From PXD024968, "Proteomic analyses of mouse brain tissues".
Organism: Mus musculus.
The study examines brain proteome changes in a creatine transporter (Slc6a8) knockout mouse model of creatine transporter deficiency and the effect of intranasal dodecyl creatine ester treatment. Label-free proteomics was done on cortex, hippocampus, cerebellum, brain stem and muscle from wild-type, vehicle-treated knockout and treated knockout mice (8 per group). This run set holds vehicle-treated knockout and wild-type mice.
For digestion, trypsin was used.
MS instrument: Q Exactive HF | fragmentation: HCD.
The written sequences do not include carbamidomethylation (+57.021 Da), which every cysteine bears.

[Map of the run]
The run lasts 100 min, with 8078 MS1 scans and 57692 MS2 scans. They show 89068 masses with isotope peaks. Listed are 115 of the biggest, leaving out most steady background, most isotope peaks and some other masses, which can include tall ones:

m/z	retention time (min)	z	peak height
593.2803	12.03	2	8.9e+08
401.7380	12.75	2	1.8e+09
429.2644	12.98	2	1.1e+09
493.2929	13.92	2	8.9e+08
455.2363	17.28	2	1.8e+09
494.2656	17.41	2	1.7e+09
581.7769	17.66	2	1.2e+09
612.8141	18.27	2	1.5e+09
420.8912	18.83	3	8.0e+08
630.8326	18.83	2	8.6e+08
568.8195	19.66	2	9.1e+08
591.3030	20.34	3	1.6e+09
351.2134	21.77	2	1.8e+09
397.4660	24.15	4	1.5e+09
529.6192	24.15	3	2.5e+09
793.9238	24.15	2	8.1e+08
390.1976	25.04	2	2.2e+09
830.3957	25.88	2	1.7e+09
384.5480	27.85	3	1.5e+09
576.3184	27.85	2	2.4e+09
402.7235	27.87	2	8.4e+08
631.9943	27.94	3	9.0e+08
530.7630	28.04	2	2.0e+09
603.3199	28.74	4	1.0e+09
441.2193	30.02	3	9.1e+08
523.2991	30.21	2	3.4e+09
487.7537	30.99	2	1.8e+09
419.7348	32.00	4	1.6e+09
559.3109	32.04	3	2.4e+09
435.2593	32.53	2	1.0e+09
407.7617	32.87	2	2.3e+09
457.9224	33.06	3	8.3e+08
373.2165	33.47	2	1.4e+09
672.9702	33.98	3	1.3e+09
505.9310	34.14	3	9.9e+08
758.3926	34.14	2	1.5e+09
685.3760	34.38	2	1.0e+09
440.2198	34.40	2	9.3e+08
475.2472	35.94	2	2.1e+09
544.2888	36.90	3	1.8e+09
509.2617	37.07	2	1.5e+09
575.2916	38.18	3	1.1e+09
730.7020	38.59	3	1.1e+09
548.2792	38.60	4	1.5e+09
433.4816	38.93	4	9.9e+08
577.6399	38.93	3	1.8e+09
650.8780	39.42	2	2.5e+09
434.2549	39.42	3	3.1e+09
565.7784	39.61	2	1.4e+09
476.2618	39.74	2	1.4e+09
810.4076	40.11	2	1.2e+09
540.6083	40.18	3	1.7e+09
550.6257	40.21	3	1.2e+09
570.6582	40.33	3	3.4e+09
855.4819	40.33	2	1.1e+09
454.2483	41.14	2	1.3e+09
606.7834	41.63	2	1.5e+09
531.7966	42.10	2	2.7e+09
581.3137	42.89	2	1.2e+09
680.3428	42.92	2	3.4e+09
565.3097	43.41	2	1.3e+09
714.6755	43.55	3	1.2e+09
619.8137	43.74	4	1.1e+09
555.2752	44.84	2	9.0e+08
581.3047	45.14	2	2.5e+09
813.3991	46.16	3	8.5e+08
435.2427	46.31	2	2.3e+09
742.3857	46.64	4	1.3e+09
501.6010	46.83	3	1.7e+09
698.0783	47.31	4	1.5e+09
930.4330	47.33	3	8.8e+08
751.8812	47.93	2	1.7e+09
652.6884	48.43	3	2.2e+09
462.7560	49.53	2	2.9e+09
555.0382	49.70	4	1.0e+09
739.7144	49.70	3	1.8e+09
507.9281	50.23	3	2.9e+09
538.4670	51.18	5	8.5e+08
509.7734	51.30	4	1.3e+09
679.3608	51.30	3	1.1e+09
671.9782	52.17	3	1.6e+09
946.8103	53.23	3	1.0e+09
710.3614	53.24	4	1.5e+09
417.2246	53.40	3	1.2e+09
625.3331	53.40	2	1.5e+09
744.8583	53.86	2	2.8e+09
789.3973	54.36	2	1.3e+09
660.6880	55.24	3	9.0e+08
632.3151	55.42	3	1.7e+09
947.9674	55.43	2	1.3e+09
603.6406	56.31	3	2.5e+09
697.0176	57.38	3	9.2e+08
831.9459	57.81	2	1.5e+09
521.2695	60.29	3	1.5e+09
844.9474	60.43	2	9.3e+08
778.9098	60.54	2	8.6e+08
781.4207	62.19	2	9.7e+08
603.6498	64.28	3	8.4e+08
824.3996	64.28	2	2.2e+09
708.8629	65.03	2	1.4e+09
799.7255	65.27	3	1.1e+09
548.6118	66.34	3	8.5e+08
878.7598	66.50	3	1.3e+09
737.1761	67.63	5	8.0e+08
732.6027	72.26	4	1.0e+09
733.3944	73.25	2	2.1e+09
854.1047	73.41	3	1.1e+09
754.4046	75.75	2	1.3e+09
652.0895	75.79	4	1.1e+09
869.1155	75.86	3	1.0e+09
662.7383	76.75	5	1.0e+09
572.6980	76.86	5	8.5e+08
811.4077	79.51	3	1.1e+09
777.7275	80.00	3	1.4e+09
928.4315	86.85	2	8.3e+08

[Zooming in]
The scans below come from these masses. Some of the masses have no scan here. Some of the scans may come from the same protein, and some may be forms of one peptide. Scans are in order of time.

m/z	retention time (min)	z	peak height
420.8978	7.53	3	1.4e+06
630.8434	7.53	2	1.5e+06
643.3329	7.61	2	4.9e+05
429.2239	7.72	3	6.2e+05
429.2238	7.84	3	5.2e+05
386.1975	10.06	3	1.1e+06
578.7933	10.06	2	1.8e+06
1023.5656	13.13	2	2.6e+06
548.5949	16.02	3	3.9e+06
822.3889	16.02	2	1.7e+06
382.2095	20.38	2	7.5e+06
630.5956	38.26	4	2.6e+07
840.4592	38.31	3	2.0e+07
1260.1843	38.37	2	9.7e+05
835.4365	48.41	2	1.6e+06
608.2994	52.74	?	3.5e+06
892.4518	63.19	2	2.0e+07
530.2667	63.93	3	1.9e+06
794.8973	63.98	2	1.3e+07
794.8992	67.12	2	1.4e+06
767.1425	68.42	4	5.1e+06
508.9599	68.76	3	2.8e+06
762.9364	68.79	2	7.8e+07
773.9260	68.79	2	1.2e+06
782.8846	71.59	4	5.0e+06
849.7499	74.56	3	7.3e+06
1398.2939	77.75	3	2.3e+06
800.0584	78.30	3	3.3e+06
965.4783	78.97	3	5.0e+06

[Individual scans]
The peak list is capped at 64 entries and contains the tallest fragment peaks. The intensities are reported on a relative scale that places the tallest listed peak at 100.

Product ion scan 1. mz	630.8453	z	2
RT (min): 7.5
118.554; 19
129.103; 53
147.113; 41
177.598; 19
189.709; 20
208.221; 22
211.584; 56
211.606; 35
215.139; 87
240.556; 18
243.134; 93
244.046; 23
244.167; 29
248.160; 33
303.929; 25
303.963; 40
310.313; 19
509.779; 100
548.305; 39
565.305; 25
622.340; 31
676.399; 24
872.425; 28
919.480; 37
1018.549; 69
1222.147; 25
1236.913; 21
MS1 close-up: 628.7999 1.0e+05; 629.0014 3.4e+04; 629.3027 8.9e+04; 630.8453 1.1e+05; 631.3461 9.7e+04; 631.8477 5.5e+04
Interpretation: LEVENKGDKTK
Probability correct: 99%
Source protein: Myomesin-1 (Myom1, Q62234)
Peak identities:
509.779 y9 2+
243.134 b2
215.139 a2
1018.549 y9
129.103 y1-H2O
147.113 y1
548.305 y5
919.480 y8
248.160 y2
676.399 y6

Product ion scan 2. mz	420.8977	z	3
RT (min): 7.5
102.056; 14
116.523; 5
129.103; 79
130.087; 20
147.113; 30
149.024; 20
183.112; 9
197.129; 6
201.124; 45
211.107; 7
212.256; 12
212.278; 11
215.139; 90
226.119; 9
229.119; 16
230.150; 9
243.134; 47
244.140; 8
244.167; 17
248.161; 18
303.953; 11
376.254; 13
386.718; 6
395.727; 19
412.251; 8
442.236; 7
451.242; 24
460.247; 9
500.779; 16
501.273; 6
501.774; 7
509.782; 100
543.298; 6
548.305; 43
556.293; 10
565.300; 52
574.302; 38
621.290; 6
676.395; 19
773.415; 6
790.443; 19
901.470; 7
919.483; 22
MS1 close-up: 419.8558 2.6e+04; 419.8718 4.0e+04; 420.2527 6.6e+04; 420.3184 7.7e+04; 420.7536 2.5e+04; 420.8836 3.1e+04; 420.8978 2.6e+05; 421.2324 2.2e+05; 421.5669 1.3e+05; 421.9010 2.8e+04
The same neutral mass as scan 1, in a different charge state and at about the same time. Shared peaks include that scan's b2, y1, y2, y5, y6, y8 and y9 2+.
Interpretation: LEVENKGDKTK
Probability correct: 99%
Source protein: Myomesin-1 (Myom1, Q62234)
Peak identities:
509.782 y9 2+
215.139 a2
129.103 y1-H2O
565.300 y10-H2O 2+
243.134 b2
201.124 internal EV-CO
548.305 y5
574.302 y10 2+
147.113 y1
451.242 y8-H2O 2+
919.483 y8
130.087 y1-NH3
395.727 y7 2+
790.443 y7
676.395 y6
248.161 y2
500.779 y9-H2O 2+
229.119 internal EV
102.056 Imm-E
376.254 y3
230.150 y2-H2O
460.247 y8 2+
244.140 b2 13C
211.107 internal EV-H2O
501.774 y9-NH3 2+ 13C
901.470 y8-H2O
501.273 y9-NH3 2+
386.718 y7-H2O 2+
773.415 y7-NH3

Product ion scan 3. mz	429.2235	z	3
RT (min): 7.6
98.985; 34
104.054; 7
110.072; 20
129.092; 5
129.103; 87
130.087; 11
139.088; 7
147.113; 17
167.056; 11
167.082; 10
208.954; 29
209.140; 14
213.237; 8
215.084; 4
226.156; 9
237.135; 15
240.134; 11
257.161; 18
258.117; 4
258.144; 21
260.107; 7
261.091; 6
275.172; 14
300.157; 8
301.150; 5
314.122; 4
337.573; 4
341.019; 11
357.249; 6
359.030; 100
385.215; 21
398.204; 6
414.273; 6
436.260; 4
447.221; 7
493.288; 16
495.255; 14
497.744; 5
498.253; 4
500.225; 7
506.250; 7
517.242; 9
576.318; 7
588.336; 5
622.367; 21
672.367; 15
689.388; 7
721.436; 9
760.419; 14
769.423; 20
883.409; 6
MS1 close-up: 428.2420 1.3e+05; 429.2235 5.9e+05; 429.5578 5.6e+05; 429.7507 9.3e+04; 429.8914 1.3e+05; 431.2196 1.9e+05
Interpretation: KGAMEPPKGN[+0.9840]QK
Probability correct: 98%
Source protein: Myomesin-1 (Myom1, Q62234)
Peak identities:
129.103 y1-H2O
385.215 y7 2+
258.144 y2-NH3
769.423 y7
257.161 b3
147.113 y1
672.367 y6
495.255 internal PPKGN[+0.9840]
275.172 y2
130.087 y1-NH3
240.134 b3-NH3
517.242 b5
506.250 b10 2+
104.054 Imm-M
447.221 y4
260.107 internal GAM
398.204 internal PKGN[+0.9840]
301.150 internal KGN[+0.9840]
497.744 b10-NH3 2+

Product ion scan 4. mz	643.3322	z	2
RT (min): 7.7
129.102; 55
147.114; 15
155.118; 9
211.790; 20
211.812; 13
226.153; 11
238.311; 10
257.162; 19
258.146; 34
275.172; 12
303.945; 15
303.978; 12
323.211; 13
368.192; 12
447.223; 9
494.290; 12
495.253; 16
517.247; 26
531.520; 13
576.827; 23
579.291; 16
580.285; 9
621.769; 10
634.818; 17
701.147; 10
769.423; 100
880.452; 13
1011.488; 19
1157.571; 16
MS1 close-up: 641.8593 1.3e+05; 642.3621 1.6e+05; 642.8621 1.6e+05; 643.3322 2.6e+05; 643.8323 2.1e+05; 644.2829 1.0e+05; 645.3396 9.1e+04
The same neutral mass as scan 3, in a different charge state and at about the same time. The peaks in common include scan 3's b3, b5, y1, y2, y4 and y7.
Interpretation: KGAMEPPKGN[+0.9840]QK
Probability correct: 98%
Source protein: Myomesin-1 (Myom1, Q62234)
Peak identities:
769.423 y7
129.102 y1-H2O
258.146 y2-NH3
517.247 b5
1011.488 b10
257.162 b3
634.818 prec-NH3 2+
579.291 y11 2+
1157.571 y11
147.114 y1
880.452 y8-H2O
323.211 internal PPK
275.172 y2
447.223 y4

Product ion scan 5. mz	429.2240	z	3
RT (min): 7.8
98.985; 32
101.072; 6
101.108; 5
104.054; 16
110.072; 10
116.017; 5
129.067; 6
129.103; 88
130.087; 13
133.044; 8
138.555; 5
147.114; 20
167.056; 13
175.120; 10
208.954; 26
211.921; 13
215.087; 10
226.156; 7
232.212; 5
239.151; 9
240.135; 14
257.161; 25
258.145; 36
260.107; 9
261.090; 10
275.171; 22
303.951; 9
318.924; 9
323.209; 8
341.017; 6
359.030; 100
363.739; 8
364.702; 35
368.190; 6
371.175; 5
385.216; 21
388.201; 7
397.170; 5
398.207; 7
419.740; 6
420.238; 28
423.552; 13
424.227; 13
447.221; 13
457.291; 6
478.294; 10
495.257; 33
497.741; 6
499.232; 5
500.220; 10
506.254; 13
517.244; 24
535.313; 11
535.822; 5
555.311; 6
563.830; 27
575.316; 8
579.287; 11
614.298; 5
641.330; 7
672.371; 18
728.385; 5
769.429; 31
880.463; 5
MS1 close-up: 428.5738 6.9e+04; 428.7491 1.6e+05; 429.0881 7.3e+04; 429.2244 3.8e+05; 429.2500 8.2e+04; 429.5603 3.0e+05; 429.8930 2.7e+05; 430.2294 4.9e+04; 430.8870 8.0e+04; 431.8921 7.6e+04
The same neutral mass as scan 4, at another charge and at about the same time. Shared peaks include that scan's b3, b5, y1, y2, y4, y7 and y11 2+.
Interpretation: KGAMEPPKGN[+0.9840]QK
Probability correct: 98%
Source protein: Myomesin-1 (Myom1, Q62234)
Peak identities:
129.103 y1-H2O
258.145 y2-NH3
495.257 internal PPKGN[+0.9840]
769.429 y7
257.161 b3
517.244 b5
275.171 y2
385.216 y7 2+
147.114 y1
672.371 y6
104.054 Imm-M
240.135 b3-NH3
447.221 y4
130.087 y1-NH3
506.254 b10 2+
423.552 prec-NH3 3+
579.287 y11 2+
500.220 b5-NH3
239.151 b3-H2O
260.107 internal GAM
323.209 internal PPK
575.316 y5
398.207 internal PKGN[+0.9840]
388.201 b4
497.741 b10-NH3 2+
101.072 Imm-Q
614.298 b6
101.108 a1
371.175 b4-NH3
499.232 b5-H2O
880.463 y8-H2O

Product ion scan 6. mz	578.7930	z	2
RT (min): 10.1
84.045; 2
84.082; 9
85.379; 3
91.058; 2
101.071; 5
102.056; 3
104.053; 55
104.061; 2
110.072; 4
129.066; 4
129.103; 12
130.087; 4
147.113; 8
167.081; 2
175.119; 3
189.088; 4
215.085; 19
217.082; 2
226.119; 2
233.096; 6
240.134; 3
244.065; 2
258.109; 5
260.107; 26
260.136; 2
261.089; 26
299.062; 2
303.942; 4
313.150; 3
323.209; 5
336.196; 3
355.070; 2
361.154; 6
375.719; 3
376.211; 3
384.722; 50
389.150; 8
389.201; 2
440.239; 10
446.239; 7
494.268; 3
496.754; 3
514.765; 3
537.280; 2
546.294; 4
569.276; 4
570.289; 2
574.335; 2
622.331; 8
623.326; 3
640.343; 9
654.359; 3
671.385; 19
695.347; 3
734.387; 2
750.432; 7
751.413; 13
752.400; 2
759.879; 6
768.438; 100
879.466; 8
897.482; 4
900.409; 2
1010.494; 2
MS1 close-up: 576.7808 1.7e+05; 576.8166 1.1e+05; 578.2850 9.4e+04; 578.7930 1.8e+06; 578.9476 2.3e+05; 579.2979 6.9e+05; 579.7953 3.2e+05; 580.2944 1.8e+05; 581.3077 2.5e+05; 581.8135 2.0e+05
Interpretation: GAMEPPKGNQK
Probability correct: 99%
Source protein: Myomesin-1 (Myom1, Q62234)
Peak identities:
768.438 y7
104.053 Imm-M
384.722 y7 2+
260.107 b3
261.089 internal ME
671.385 y6
751.413 y7-NH3
129.103 y1-H2O
440.239 y8-H2O 2+
84.082 Imm-K-NH3
389.150 b4
147.113 y1
622.331 internal PPKGNQ
879.466 y8-H2O
446.239 y4
361.154 a4
233.096 internal ME-CO
101.071 a2
323.209 internal PPK
897.482 y8
130.087 y1-NH3
129.066 b2
376.211 y7-NH3 2+
654.359 y6-NH3
514.765 y9 2+
102.056 Imm-E
336.196 y6 2+
574.335 y5
84.045 Imm-E-H2O

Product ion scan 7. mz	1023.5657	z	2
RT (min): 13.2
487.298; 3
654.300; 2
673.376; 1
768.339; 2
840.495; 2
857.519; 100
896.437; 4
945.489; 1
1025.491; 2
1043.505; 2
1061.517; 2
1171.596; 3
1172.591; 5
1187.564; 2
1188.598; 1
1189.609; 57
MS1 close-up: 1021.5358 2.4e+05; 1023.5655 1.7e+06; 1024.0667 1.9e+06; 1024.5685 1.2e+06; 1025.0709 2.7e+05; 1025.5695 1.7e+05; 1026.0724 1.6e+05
Interpretation: no reliable match

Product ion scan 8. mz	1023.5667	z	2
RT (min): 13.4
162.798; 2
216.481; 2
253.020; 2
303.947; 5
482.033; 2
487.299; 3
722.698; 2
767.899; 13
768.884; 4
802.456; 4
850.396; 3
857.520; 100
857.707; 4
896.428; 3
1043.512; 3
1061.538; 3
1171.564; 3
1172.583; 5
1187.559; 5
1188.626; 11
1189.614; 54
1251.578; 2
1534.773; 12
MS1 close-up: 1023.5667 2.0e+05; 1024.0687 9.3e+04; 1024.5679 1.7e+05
Interpretation: not identified

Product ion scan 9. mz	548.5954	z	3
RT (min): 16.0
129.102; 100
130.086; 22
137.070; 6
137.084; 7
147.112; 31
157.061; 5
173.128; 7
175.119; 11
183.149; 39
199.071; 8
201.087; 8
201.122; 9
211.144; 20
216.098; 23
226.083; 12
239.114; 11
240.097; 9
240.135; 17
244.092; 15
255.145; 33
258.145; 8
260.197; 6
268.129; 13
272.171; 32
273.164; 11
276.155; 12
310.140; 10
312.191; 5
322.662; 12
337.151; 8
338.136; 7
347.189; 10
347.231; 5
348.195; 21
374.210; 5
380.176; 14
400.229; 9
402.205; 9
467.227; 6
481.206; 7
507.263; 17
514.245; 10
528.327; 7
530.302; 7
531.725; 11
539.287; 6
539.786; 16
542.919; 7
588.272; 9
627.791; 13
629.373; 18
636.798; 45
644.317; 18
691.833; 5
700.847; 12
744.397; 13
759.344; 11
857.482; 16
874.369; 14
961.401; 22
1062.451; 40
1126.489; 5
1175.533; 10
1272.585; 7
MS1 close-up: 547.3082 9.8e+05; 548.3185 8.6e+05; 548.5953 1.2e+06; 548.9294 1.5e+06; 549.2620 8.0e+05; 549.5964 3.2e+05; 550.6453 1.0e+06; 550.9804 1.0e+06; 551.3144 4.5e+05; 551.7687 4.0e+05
Interpretation: NEKPLTSDDHCSLK
Probability correct: 99%
Source protein: Myomesin-1 (Myom1, Q62234)
Peak identities:
129.102 y1-H2O
636.798 y11 2+
1062.451 y9
183.149 internal PL-CO
147.112 y1
216.098 a2
130.086 y1-NH3
961.401 y8
211.144 internal PL
644.317 y5
240.135 internal EK-H2O
507.263 y4
244.092 b2
874.369 y7
380.176 y6 2+
627.791 y11-H2O 2+
322.662 y5 2+
226.083 b2-H2O
700.847 y12 2+
531.725 y9 2+
759.344 y6
1175.533 y10
201.122 internal SL
588.272 y10 2+
258.145 internal EK
1272.585 y11
542.919 prec-NH3 3+
173.128 internal SL-CO
481.206 y8 2+
260.197 y2
691.833 y12-H2O 2+
347.231 y3
312.191 internal PLT

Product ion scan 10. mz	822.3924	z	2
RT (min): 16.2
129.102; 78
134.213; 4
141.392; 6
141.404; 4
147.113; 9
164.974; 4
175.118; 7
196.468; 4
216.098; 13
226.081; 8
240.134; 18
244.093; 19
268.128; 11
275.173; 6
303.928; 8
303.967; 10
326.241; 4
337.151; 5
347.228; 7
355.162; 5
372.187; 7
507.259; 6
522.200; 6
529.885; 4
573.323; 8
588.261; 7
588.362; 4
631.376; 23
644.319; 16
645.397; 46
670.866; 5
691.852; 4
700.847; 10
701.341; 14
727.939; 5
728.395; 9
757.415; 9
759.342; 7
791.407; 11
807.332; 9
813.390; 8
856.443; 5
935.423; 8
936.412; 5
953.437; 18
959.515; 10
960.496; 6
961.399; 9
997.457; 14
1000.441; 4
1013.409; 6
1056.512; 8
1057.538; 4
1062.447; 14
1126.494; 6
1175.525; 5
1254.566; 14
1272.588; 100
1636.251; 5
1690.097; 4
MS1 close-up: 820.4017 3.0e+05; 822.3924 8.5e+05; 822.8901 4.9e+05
Same neutral mass as scan 9, at another charge and at about the same time. Shared peaks include that scan's y5, y6, y8, y9, y10, y10 2+, y11 and y12 2+.
Interpretation: NEKPLTSDDHCSLK
Probability correct: 99%
Source protein: Myomesin-1 (Myom1, Q62234)
Peak identities:
1272.588 y11
129.102 y1-H2O
244.093 b2
644.319 y5
1062.447 y9
1254.566 y11-H2O
216.098 a2
700.847 y12 2+
147.113 y1
961.399 y8
813.390 prec-H2O 2+
226.081 b2-H2O
759.342 y6
347.228 y3
372.187 b3
588.261 y10 2+
507.259 y4
1175.525 y10
355.162 b3-NH3
1000.441 b9

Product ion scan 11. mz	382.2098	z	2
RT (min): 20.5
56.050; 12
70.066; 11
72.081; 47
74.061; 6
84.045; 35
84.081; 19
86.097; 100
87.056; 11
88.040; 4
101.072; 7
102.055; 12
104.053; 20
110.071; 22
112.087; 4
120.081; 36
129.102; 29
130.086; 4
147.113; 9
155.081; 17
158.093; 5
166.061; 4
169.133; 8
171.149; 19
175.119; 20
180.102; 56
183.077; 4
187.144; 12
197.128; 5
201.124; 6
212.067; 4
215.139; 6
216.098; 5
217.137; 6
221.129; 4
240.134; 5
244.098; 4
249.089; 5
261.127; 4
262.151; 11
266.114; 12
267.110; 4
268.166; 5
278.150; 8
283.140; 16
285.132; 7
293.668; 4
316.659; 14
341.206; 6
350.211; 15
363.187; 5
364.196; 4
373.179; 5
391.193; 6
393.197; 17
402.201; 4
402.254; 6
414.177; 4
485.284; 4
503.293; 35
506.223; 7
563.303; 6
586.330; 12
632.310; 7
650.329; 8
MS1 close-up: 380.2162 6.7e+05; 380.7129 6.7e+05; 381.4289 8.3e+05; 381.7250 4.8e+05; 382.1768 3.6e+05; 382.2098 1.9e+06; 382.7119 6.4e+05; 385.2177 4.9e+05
Interpretation: TVIGMSR
Probability correct: 90%
Source protein: Dedicator of cytokinesis protein 5 (Dock5, B2RY04)
Peak identities:
86.097 Imm-L/I
72.081 Imm-V
175.119 y1
104.053 Imm-M
262.151 y2
201.124 b2
74.061 a1
563.303 y5
158.093 y1-NH3
112.087 Imm-R-NH3

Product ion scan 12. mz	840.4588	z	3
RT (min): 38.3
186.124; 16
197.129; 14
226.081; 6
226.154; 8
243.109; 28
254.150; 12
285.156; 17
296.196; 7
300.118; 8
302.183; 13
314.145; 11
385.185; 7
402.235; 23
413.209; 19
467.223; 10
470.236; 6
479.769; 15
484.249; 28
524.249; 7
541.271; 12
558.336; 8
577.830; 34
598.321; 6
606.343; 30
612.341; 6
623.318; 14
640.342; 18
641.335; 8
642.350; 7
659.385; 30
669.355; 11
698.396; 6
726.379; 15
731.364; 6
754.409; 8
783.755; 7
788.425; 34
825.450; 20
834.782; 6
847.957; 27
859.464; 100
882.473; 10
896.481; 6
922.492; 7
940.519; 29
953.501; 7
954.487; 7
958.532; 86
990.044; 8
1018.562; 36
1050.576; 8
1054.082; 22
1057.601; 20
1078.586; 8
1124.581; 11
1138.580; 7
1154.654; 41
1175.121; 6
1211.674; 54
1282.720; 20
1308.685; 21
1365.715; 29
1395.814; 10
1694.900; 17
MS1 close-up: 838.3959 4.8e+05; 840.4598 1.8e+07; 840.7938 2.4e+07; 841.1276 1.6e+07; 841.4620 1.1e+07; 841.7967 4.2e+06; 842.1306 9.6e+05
Interpretation: AVNQAGVGKPSDLAGPVVAETRPGTK
Probability correct: 99%
Source protein: Myomesin-1 (Myom1, Q62234)
Peak identities:
859.464 y8
958.532 y9
1211.674 y12
1154.654 y11
1018.562 y21 2+
788.425 y7
577.830 y11 2+
659.385 y6
606.343 y12 2+
940.519 y19 2+
1365.715 b15
484.249 b5
243.109 internal NQ
847.957 y17 2+
402.235 y4
1054.082 y22 2+
1308.685 b14
1057.601 y10
1282.720 y13
825.450 b9
413.209 b4
640.342 b7
1694.900 y17
285.156 b3
186.124 internal GK
479.769 y9 2+
623.318 b7-NH3
197.129 internal PV
541.271 b6
254.150 internal GPV
314.145 internal NQA
1124.581 b12
467.223 b5-NH3
1395.814 y14
226.154 internal KP
1050.576 b22-H2O 2+
300.118 internal PSD
558.336 y5
990.044 y20 2+
642.350 y6-NH3
783.755 y24 3+
524.249 b6-NH3
296.196 internal PVV
698.396 y14 2+
1175.121 y24 2+
834.782 prec-NH3 3+

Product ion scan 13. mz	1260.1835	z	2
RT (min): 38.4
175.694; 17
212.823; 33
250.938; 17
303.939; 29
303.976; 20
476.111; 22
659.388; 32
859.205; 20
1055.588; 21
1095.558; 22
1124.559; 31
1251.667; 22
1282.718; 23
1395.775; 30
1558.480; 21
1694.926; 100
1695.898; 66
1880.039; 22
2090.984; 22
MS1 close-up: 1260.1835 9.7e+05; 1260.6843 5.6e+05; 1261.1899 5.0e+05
The same neutral mass as scan 12, in a different charge state and at about the same time. The peaks in common include scan 12's b12, y6, y13 and y17.
Interpretation: AVNQAGVGKPSDLAGPVVAETRPGTK
Probability correct: 60%
Source protein: Myomesin-1 (Myom1, Q62234), if the peptide is right
Peak identities:
1694.926 y17
659.388 y6
1124.559 b12
1395.775 y14
1282.718 y13
1880.039 y19
1251.667 prec-NH3 2+

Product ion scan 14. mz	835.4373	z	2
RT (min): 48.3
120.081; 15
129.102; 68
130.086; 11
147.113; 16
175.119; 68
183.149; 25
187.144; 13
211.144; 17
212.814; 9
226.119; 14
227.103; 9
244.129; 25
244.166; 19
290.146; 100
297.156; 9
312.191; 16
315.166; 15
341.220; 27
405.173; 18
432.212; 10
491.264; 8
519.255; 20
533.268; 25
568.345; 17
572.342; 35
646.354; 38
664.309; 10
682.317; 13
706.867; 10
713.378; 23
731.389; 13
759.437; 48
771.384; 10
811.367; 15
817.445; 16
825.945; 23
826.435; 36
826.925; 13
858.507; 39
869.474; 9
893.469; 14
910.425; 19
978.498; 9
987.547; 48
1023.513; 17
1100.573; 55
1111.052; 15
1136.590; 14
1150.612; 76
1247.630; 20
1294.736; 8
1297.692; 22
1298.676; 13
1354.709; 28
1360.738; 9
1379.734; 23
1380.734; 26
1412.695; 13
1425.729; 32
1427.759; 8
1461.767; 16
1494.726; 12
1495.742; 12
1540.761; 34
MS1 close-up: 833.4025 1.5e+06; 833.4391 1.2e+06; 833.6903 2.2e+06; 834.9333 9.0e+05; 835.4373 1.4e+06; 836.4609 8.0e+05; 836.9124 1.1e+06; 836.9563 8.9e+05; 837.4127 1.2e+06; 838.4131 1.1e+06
Interpretation: KDAGFYEVILKDDR via the M+1 peak
Probability correct: 99%
Source protein: Myomesin-1 (Myom1, Q62234)
Peak identities:
290.146 y2
1150.612 y9
175.119 y1
987.547 y8
759.437 y6
858.507 y7
646.354 y5
1540.761 y13
1425.729 y12
1354.709 y11
1380.734 b12 13C
533.268 y4
244.129 b2
713.378 y12 2+
1379.734 b12
1297.692 y10
519.255 b5
910.425 b8
405.173 y3
1023.513 b9
120.081 Imm-F
315.166 b3
811.367 b7
226.119 b2-H2O
1136.590 b10
682.317 b6
1494.726 b13
664.309 b6-H2O
297.156 b3-H2O
227.103 b2-NH3
491.264 a5

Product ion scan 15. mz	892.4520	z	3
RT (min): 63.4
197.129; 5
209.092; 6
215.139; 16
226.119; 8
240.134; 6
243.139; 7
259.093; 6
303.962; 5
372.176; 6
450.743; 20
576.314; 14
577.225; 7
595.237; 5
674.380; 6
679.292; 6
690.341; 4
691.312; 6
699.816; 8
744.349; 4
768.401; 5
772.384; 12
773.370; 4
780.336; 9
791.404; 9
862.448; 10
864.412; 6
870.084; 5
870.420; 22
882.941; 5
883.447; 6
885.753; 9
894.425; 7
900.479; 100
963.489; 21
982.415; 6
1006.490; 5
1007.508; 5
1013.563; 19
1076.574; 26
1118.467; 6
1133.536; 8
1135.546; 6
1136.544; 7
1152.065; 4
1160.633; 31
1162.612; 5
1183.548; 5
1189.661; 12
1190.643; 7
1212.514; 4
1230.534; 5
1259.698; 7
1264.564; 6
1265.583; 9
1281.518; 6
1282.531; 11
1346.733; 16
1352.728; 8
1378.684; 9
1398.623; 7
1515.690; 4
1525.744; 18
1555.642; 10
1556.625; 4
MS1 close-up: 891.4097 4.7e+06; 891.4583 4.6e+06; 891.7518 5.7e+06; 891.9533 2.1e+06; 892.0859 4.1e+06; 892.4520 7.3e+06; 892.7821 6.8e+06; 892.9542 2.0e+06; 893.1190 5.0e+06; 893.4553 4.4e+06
Interpretation: NKYGSETSDFTVSVFIPEEELRK
Probability correct: 90%
Source protein: Myomesin-1 (Myom1, Q62234)
Peak identities:
900.479 y7
1160.633 y9
450.743 y7 2+
1013.563 y8
1346.733 y11
699.816 b13-H2O 2+
226.119 b2-NH3
1259.698 y10
1398.623 b13-H2O
982.415 b9
883.447 y7-NH3
1135.546 y20 2+
372.176 internal EEL
674.380 y5
1230.534 b11
1212.514 b11-H2O
1515.690 b14
Probably mixed in: TDSGAYILTATNPGGFAK [z=2] - y6 576.314, b6 595.237, y8 791.404, y9 862.448, y10 963.489, y11 1076.574, y12 1189.661, y13 1352.728

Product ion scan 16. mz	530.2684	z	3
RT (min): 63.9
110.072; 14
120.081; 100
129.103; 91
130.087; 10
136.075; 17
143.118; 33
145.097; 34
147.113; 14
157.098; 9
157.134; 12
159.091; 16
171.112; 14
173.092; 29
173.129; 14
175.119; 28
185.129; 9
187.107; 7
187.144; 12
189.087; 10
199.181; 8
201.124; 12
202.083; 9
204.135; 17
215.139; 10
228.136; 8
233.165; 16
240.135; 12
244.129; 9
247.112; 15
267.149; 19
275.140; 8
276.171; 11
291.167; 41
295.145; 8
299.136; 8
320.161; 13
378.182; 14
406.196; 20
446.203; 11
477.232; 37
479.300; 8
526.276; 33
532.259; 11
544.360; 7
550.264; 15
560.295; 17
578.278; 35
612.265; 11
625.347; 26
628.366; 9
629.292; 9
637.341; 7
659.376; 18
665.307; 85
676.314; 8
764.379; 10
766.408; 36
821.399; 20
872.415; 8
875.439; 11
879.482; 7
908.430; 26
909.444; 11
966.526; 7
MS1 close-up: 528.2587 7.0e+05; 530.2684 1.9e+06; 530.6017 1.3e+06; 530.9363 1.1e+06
Interpretation: TAFFTISGVSTADSGK
Probability correct: 99%
Source protein: Myomesin-1 (Myom1, Q62234)
Peak identities:
120.081 Imm-F
129.103 y1-H2O
665.307 y7
291.167 y3
477.232 y5
578.278 y6
145.097 a2
173.092 b2
908.430 y10
406.196 y4
821.399 y9
267.149 internal FF-CO
204.135 y2
550.264 b5-H2O
147.113 y1
173.129 internal IS-CO
320.161 b3
201.124 internal IS
187.144 internal TI-CO
446.203 y10-NH3 2+
130.087 y1-NH3
189.087 internal ST
764.379 y8
215.139 internal TI
157.098 internal GV
244.129 internal SGV
295.145 internal FF
187.107 y2-NH3

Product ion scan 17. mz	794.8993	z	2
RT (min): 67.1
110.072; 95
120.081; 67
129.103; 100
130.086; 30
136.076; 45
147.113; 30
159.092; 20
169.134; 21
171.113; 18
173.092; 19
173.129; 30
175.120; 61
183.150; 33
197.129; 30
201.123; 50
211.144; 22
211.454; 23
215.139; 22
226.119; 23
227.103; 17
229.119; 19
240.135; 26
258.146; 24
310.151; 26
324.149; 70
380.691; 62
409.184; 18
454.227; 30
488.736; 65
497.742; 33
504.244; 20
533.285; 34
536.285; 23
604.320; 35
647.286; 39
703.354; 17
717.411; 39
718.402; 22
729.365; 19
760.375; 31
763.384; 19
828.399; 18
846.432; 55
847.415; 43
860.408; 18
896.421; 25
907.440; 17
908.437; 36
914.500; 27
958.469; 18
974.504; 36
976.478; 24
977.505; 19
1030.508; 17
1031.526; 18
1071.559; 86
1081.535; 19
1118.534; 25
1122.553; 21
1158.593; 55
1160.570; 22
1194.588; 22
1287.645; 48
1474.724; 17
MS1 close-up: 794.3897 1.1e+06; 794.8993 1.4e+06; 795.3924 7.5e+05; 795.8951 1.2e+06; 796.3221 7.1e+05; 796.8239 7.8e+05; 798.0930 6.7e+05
Same neutral mass as scan 16, in a different charge state, but 3 min later. Recurring here: that scan's b2, y1 and y10.
Interpretation: TAFFTISGVSTADSGK
Probability correct: 90%
Source protein: Myomesin-1 (Myom1, Q62234)
Peak identities:
129.103 y1-H2O
120.081 Imm-F
908.437 y10
147.113 y1
130.086 y1-NH3
1122.553 y12
173.092 b2

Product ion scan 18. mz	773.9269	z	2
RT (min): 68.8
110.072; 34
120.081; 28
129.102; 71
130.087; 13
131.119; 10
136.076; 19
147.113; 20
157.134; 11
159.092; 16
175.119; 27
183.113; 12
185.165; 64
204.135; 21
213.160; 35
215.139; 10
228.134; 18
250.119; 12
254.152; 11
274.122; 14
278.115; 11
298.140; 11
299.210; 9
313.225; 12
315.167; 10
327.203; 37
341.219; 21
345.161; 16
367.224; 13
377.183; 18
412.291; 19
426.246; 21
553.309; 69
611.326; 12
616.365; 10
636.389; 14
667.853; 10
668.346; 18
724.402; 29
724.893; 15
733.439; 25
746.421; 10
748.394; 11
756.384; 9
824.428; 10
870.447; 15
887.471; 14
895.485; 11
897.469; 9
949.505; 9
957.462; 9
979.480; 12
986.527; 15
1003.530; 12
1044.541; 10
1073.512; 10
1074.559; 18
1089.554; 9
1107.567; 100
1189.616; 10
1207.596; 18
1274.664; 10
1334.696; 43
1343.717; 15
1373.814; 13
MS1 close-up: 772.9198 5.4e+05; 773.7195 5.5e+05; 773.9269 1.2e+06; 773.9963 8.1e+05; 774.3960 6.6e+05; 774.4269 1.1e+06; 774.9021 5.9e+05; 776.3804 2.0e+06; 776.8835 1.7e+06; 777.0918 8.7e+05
Interpretation: VLGGLPDVVTIQEGK + a sodium ion in place of a proton (+21.982 Da) (site open)
Probability correct: 90%
Source protein: Myomesin-1 (Myom1, Q62234)
Peak identities:
1107.567 y10
129.102 y1-H2O
185.165 a2
1334.696 y13
327.203 b4
213.160 b2
204.135 y2
341.219 internal LGGL
147.113 y1
228.134 internal LGG
1343.717 b13
130.087 y1-NH3
895.485 y8
667.853 y13 2+
299.210 a4
1089.554 y10-H2O

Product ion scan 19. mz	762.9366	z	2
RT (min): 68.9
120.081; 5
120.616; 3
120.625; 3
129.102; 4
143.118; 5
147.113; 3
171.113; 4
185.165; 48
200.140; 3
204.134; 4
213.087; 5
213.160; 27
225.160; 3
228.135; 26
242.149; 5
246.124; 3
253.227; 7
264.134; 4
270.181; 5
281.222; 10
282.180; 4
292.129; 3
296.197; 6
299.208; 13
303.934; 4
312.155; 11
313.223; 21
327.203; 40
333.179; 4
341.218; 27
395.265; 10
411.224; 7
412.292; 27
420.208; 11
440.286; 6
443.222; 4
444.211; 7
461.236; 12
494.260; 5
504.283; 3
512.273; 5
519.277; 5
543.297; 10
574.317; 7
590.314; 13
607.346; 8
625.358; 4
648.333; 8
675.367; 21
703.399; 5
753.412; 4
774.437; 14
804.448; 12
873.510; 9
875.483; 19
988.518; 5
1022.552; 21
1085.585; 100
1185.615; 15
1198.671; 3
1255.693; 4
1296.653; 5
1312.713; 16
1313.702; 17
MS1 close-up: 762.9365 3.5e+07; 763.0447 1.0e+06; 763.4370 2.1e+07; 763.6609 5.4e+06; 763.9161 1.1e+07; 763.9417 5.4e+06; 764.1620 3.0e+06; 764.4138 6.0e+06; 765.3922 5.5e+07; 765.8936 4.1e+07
Against scan 18, the neutral mass is about 21.98 Da lighter. Shared peaks include scan 18's b2, b4, y1 and y2. Moved by the same mass: that scan's y8 to 873.510, y10 to 1085.585, y13 to 1312.713.
Interpretation: VLGGLPDVVTIQEGK
Probability correct: 99%
Source protein: Myomesin-1 (Myom1, Q62234)
Peak identities:
1085.585 y10
185.165 a2
327.203 b4
412.292 a5
213.160 b2
228.135 internal LGG
675.367 y6
1312.713 y13
774.437 y7
299.208 a4
461.236 y4
312.155 internal PDV
543.297 y10 2+
873.510 y8
444.211 y4-NH3
574.317 y5
411.224 internal PDVV
440.286 b5
242.149 internal IQ
270.181 b3
512.273 internal PDVVT
213.087 internal PD
143.118 internal LG-CO
443.222 y4-H2O
204.134 y2
129.102 y1-H2O
1255.693 y12
333.179 y3
171.113 internal LG
625.358 internal PDVVTI
147.113 y1
1198.671 y11
Probably mixed in: VIQYFATIAVTGDK [z=2] - b3 341.218, y4 420.208, b4 504.283, y5 519.277, y6 590.314, y7 703.399, y8 804.448, y9 875.483, y10 1022.552, y11 1185.615

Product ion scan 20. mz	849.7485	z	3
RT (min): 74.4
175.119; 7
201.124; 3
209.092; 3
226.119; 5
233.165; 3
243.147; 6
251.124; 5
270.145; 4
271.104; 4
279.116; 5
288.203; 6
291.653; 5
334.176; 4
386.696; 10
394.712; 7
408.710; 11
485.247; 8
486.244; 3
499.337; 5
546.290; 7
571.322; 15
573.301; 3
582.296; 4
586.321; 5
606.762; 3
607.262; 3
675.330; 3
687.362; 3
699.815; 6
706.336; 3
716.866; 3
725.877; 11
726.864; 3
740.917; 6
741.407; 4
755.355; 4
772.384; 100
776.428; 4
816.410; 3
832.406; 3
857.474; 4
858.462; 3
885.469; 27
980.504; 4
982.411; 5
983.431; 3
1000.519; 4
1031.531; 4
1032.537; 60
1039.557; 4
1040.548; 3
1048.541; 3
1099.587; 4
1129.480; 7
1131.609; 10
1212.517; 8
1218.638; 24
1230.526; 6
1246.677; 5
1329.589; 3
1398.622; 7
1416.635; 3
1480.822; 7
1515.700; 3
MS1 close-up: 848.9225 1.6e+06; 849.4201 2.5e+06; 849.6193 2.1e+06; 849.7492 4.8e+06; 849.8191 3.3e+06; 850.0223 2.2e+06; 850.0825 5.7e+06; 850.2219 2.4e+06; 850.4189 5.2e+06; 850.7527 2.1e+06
Against scan 15, this peptide measures about 128.11 Da lighter. Recurring here: scan 15's b9, b11 and b14. Shifted by that mass, divided by the ion's charge: scan 15's y7 to 772.384 (y6 here), y7 2+ to 386.696 (y6 2+ here), y8 to 885.469 (y7 here), y9 to 1032.537 (y8 here), y10 to 1131.609 (y9 here).
Interpretation: NKYGSETSDFTVSVFIPEEELR
Probability correct: 99%
Source protein: Myomesin-1 (Myom1, Q62234)
Peak identities:
772.384 y6
1032.537 y8
885.469 y7
1218.638 y10
386.696 y6 2+
1131.609 y9
1212.517 b11-H2O
546.290 y4
1398.622 b13-H2O
175.119 y1
1129.480 b10
1230.526 b11
699.815 b13-H2O 2+
288.203 y2
243.147 b2
226.119 b2-NH3
982.411 b9
755.355 y6-NH3
334.176 internal SVF
1329.589 b12
1416.635 b13
675.330 y5
607.262 b11-H2O 2+ 13C
201.124 internal TV
1515.700 b14
606.762 b11-H2O 2+

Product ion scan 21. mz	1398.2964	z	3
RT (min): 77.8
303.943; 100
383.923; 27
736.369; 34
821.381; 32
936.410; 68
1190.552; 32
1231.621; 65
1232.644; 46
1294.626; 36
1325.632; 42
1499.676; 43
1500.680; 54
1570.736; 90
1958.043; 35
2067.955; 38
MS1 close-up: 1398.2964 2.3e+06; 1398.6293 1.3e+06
Interpretation: MTFKDLGTDDLGTYSCDVTDTDGIASSYLIDEEEMKR via the M+1 peak
Probability correct: 60%
Source protein: Myomesin-1 (Myom1, Q62234), if the peptide is right
Peak identities:
1570.736 y13
936.410 y7
1500.680 y12 13C
1499.676 y12
1325.632 y10
736.369 b6
821.381 y6

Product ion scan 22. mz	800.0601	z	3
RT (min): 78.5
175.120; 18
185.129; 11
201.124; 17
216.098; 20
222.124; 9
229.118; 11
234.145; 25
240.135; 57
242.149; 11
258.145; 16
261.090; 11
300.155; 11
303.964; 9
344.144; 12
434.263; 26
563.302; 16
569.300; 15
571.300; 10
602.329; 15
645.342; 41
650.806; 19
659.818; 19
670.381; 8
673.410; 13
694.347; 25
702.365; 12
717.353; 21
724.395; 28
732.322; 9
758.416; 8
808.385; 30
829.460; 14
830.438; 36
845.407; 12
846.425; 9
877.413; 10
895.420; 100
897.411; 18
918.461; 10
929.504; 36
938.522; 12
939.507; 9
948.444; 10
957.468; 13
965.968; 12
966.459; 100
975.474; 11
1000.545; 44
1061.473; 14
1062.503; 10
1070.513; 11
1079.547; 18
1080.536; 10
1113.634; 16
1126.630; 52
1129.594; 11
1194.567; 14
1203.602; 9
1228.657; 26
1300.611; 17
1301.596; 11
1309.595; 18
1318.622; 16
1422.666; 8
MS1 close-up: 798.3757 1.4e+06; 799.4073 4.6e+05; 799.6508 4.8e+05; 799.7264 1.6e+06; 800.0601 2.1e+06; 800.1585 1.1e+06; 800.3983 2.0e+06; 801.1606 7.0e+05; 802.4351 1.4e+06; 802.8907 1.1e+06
Interpretation: no reliable match
Some peaks fit a peptide that may have been co-isolated: EKSELKMEIDDLASNMETVSK [z=3] - y2 234.145, b2 258.145, y4 434.263, y5 563.302, y6 694.347, y7 808.385, y8 895.420, y9 966.459, y10 1079.547, y11 1194.567, y12 1309.595, b11 1318.622

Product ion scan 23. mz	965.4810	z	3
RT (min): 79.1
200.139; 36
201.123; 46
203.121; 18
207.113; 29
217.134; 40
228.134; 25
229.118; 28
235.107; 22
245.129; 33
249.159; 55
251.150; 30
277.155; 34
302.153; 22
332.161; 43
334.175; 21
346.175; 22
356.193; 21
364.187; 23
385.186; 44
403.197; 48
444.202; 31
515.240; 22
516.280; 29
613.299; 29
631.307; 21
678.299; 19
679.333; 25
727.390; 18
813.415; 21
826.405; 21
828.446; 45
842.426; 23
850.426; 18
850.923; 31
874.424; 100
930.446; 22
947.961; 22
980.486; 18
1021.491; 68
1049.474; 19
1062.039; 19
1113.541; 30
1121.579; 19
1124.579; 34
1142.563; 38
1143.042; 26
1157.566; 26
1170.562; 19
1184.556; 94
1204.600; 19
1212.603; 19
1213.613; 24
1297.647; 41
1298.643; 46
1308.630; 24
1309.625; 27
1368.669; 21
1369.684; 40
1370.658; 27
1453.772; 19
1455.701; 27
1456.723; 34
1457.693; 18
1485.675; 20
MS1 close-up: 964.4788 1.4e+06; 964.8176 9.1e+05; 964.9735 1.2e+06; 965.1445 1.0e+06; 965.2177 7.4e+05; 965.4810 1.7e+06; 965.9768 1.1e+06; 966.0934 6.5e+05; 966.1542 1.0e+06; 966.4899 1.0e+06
Interpretation: LYSFVCYYLDDLKVNWSHNGTGIK via the M+2 peak
Probability correct: 90%
Source protein: Myomesin-1 (Myom1, Q62234)
Peak identities:
249.159 a2
201.123 y4-NH3 2+
277.155 b2
1113.541 y10
1213.613 y11 13C
1308.630 y22 2+
364.187 b3
842.426 y15 2+
346.175 b3-H2O
813.415 y8
1062.039 y18 2+
1212.603 y11
1453.772 y13
980.486 y17 2+
727.390 y13 2+

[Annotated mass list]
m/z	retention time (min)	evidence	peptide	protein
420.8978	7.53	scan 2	LEVENKGDKTK	Myom1
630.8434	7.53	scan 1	LEVENKGDKTK	Myom1
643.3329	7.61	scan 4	KGAMEPPKGN[+0.9840]QK	Myom1
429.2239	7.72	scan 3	KGAMEPPKGN[+0.9840]QK	Myom1
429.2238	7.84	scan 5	KGAMEPPKGN[+0.9840]QK	Myom1
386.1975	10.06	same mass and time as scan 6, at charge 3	GAMEPPKGNQK	Myom1
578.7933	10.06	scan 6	GAMEPPKGNQK	Myom1
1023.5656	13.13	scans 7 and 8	unlabelled	-
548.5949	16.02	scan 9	NEKPLTSDDHCSLK	Myom1
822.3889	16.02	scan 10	NEKPLTSDDHCSLK	Myom1
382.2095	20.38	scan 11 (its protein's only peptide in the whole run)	TVIGMSR	Dock5 (rests on one peptide)
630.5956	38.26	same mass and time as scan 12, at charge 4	AVNQAGVGKPSDLAGPVVAETRPGTK	Myom1
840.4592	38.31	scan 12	AVNQAGVGKPSDLAGPVVAETRPGTK	Myom1
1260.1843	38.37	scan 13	AVNQAGVGKPSDLAGPVVAETRPGTK (uncertain)	Myom1, if the peptide is right
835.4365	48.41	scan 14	KDAGFYEVILKDDR via the M+1 peak	Myom1
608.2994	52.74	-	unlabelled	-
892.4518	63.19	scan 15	NKYGSETSDFTVSVFIPEEELRK	Myom1
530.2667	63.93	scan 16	TAFFTISGVSTADSGK	Myom1
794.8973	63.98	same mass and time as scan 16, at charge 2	TAFFTISGVSTADSGK	Myom1
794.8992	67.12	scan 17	TAFFTISGVSTADSGK	Myom1
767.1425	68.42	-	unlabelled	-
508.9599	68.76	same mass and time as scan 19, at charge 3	VLGGLPDVVTIQEGK	Myom1
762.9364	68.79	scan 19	VLGGLPDVVTIQEGK	Myom1
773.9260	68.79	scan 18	VLGGLPDVVTIQEGK with a sodium ion in place of a proton (+21.982 Da); the site is not settled	Myom1
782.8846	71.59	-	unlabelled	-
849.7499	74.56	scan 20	NKYGSETSDFTVSVFIPEEELR	Myom1
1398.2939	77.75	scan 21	MTFKDLGTDDLGTYSCDVTDTDGIASSYLIDEEEMKR via the M+1 peak (uncertain)	Myom1, if the peptide is right
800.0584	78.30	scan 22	unlabelled	-
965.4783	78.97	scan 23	LYSFVCYYLDDLKVNWSHNGTGIK via the M+2 peak	Myom1

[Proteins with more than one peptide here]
- Scans 1, 2, 3, 4, 5, 6, 9, 10, 12, 14, 15, 16, 17, 18, 19, 20 and 23: 11 peptides of Myomesin-1 (Myom1, Q62234). These scans cover residues 1099-1124, 1166-1176, 1403-1416, 1459-1482, 1556-1570, 1591-1604, 1610-1625 and 1632-1665 of its 1667 residues. Scans 13 and 21 may belong here too.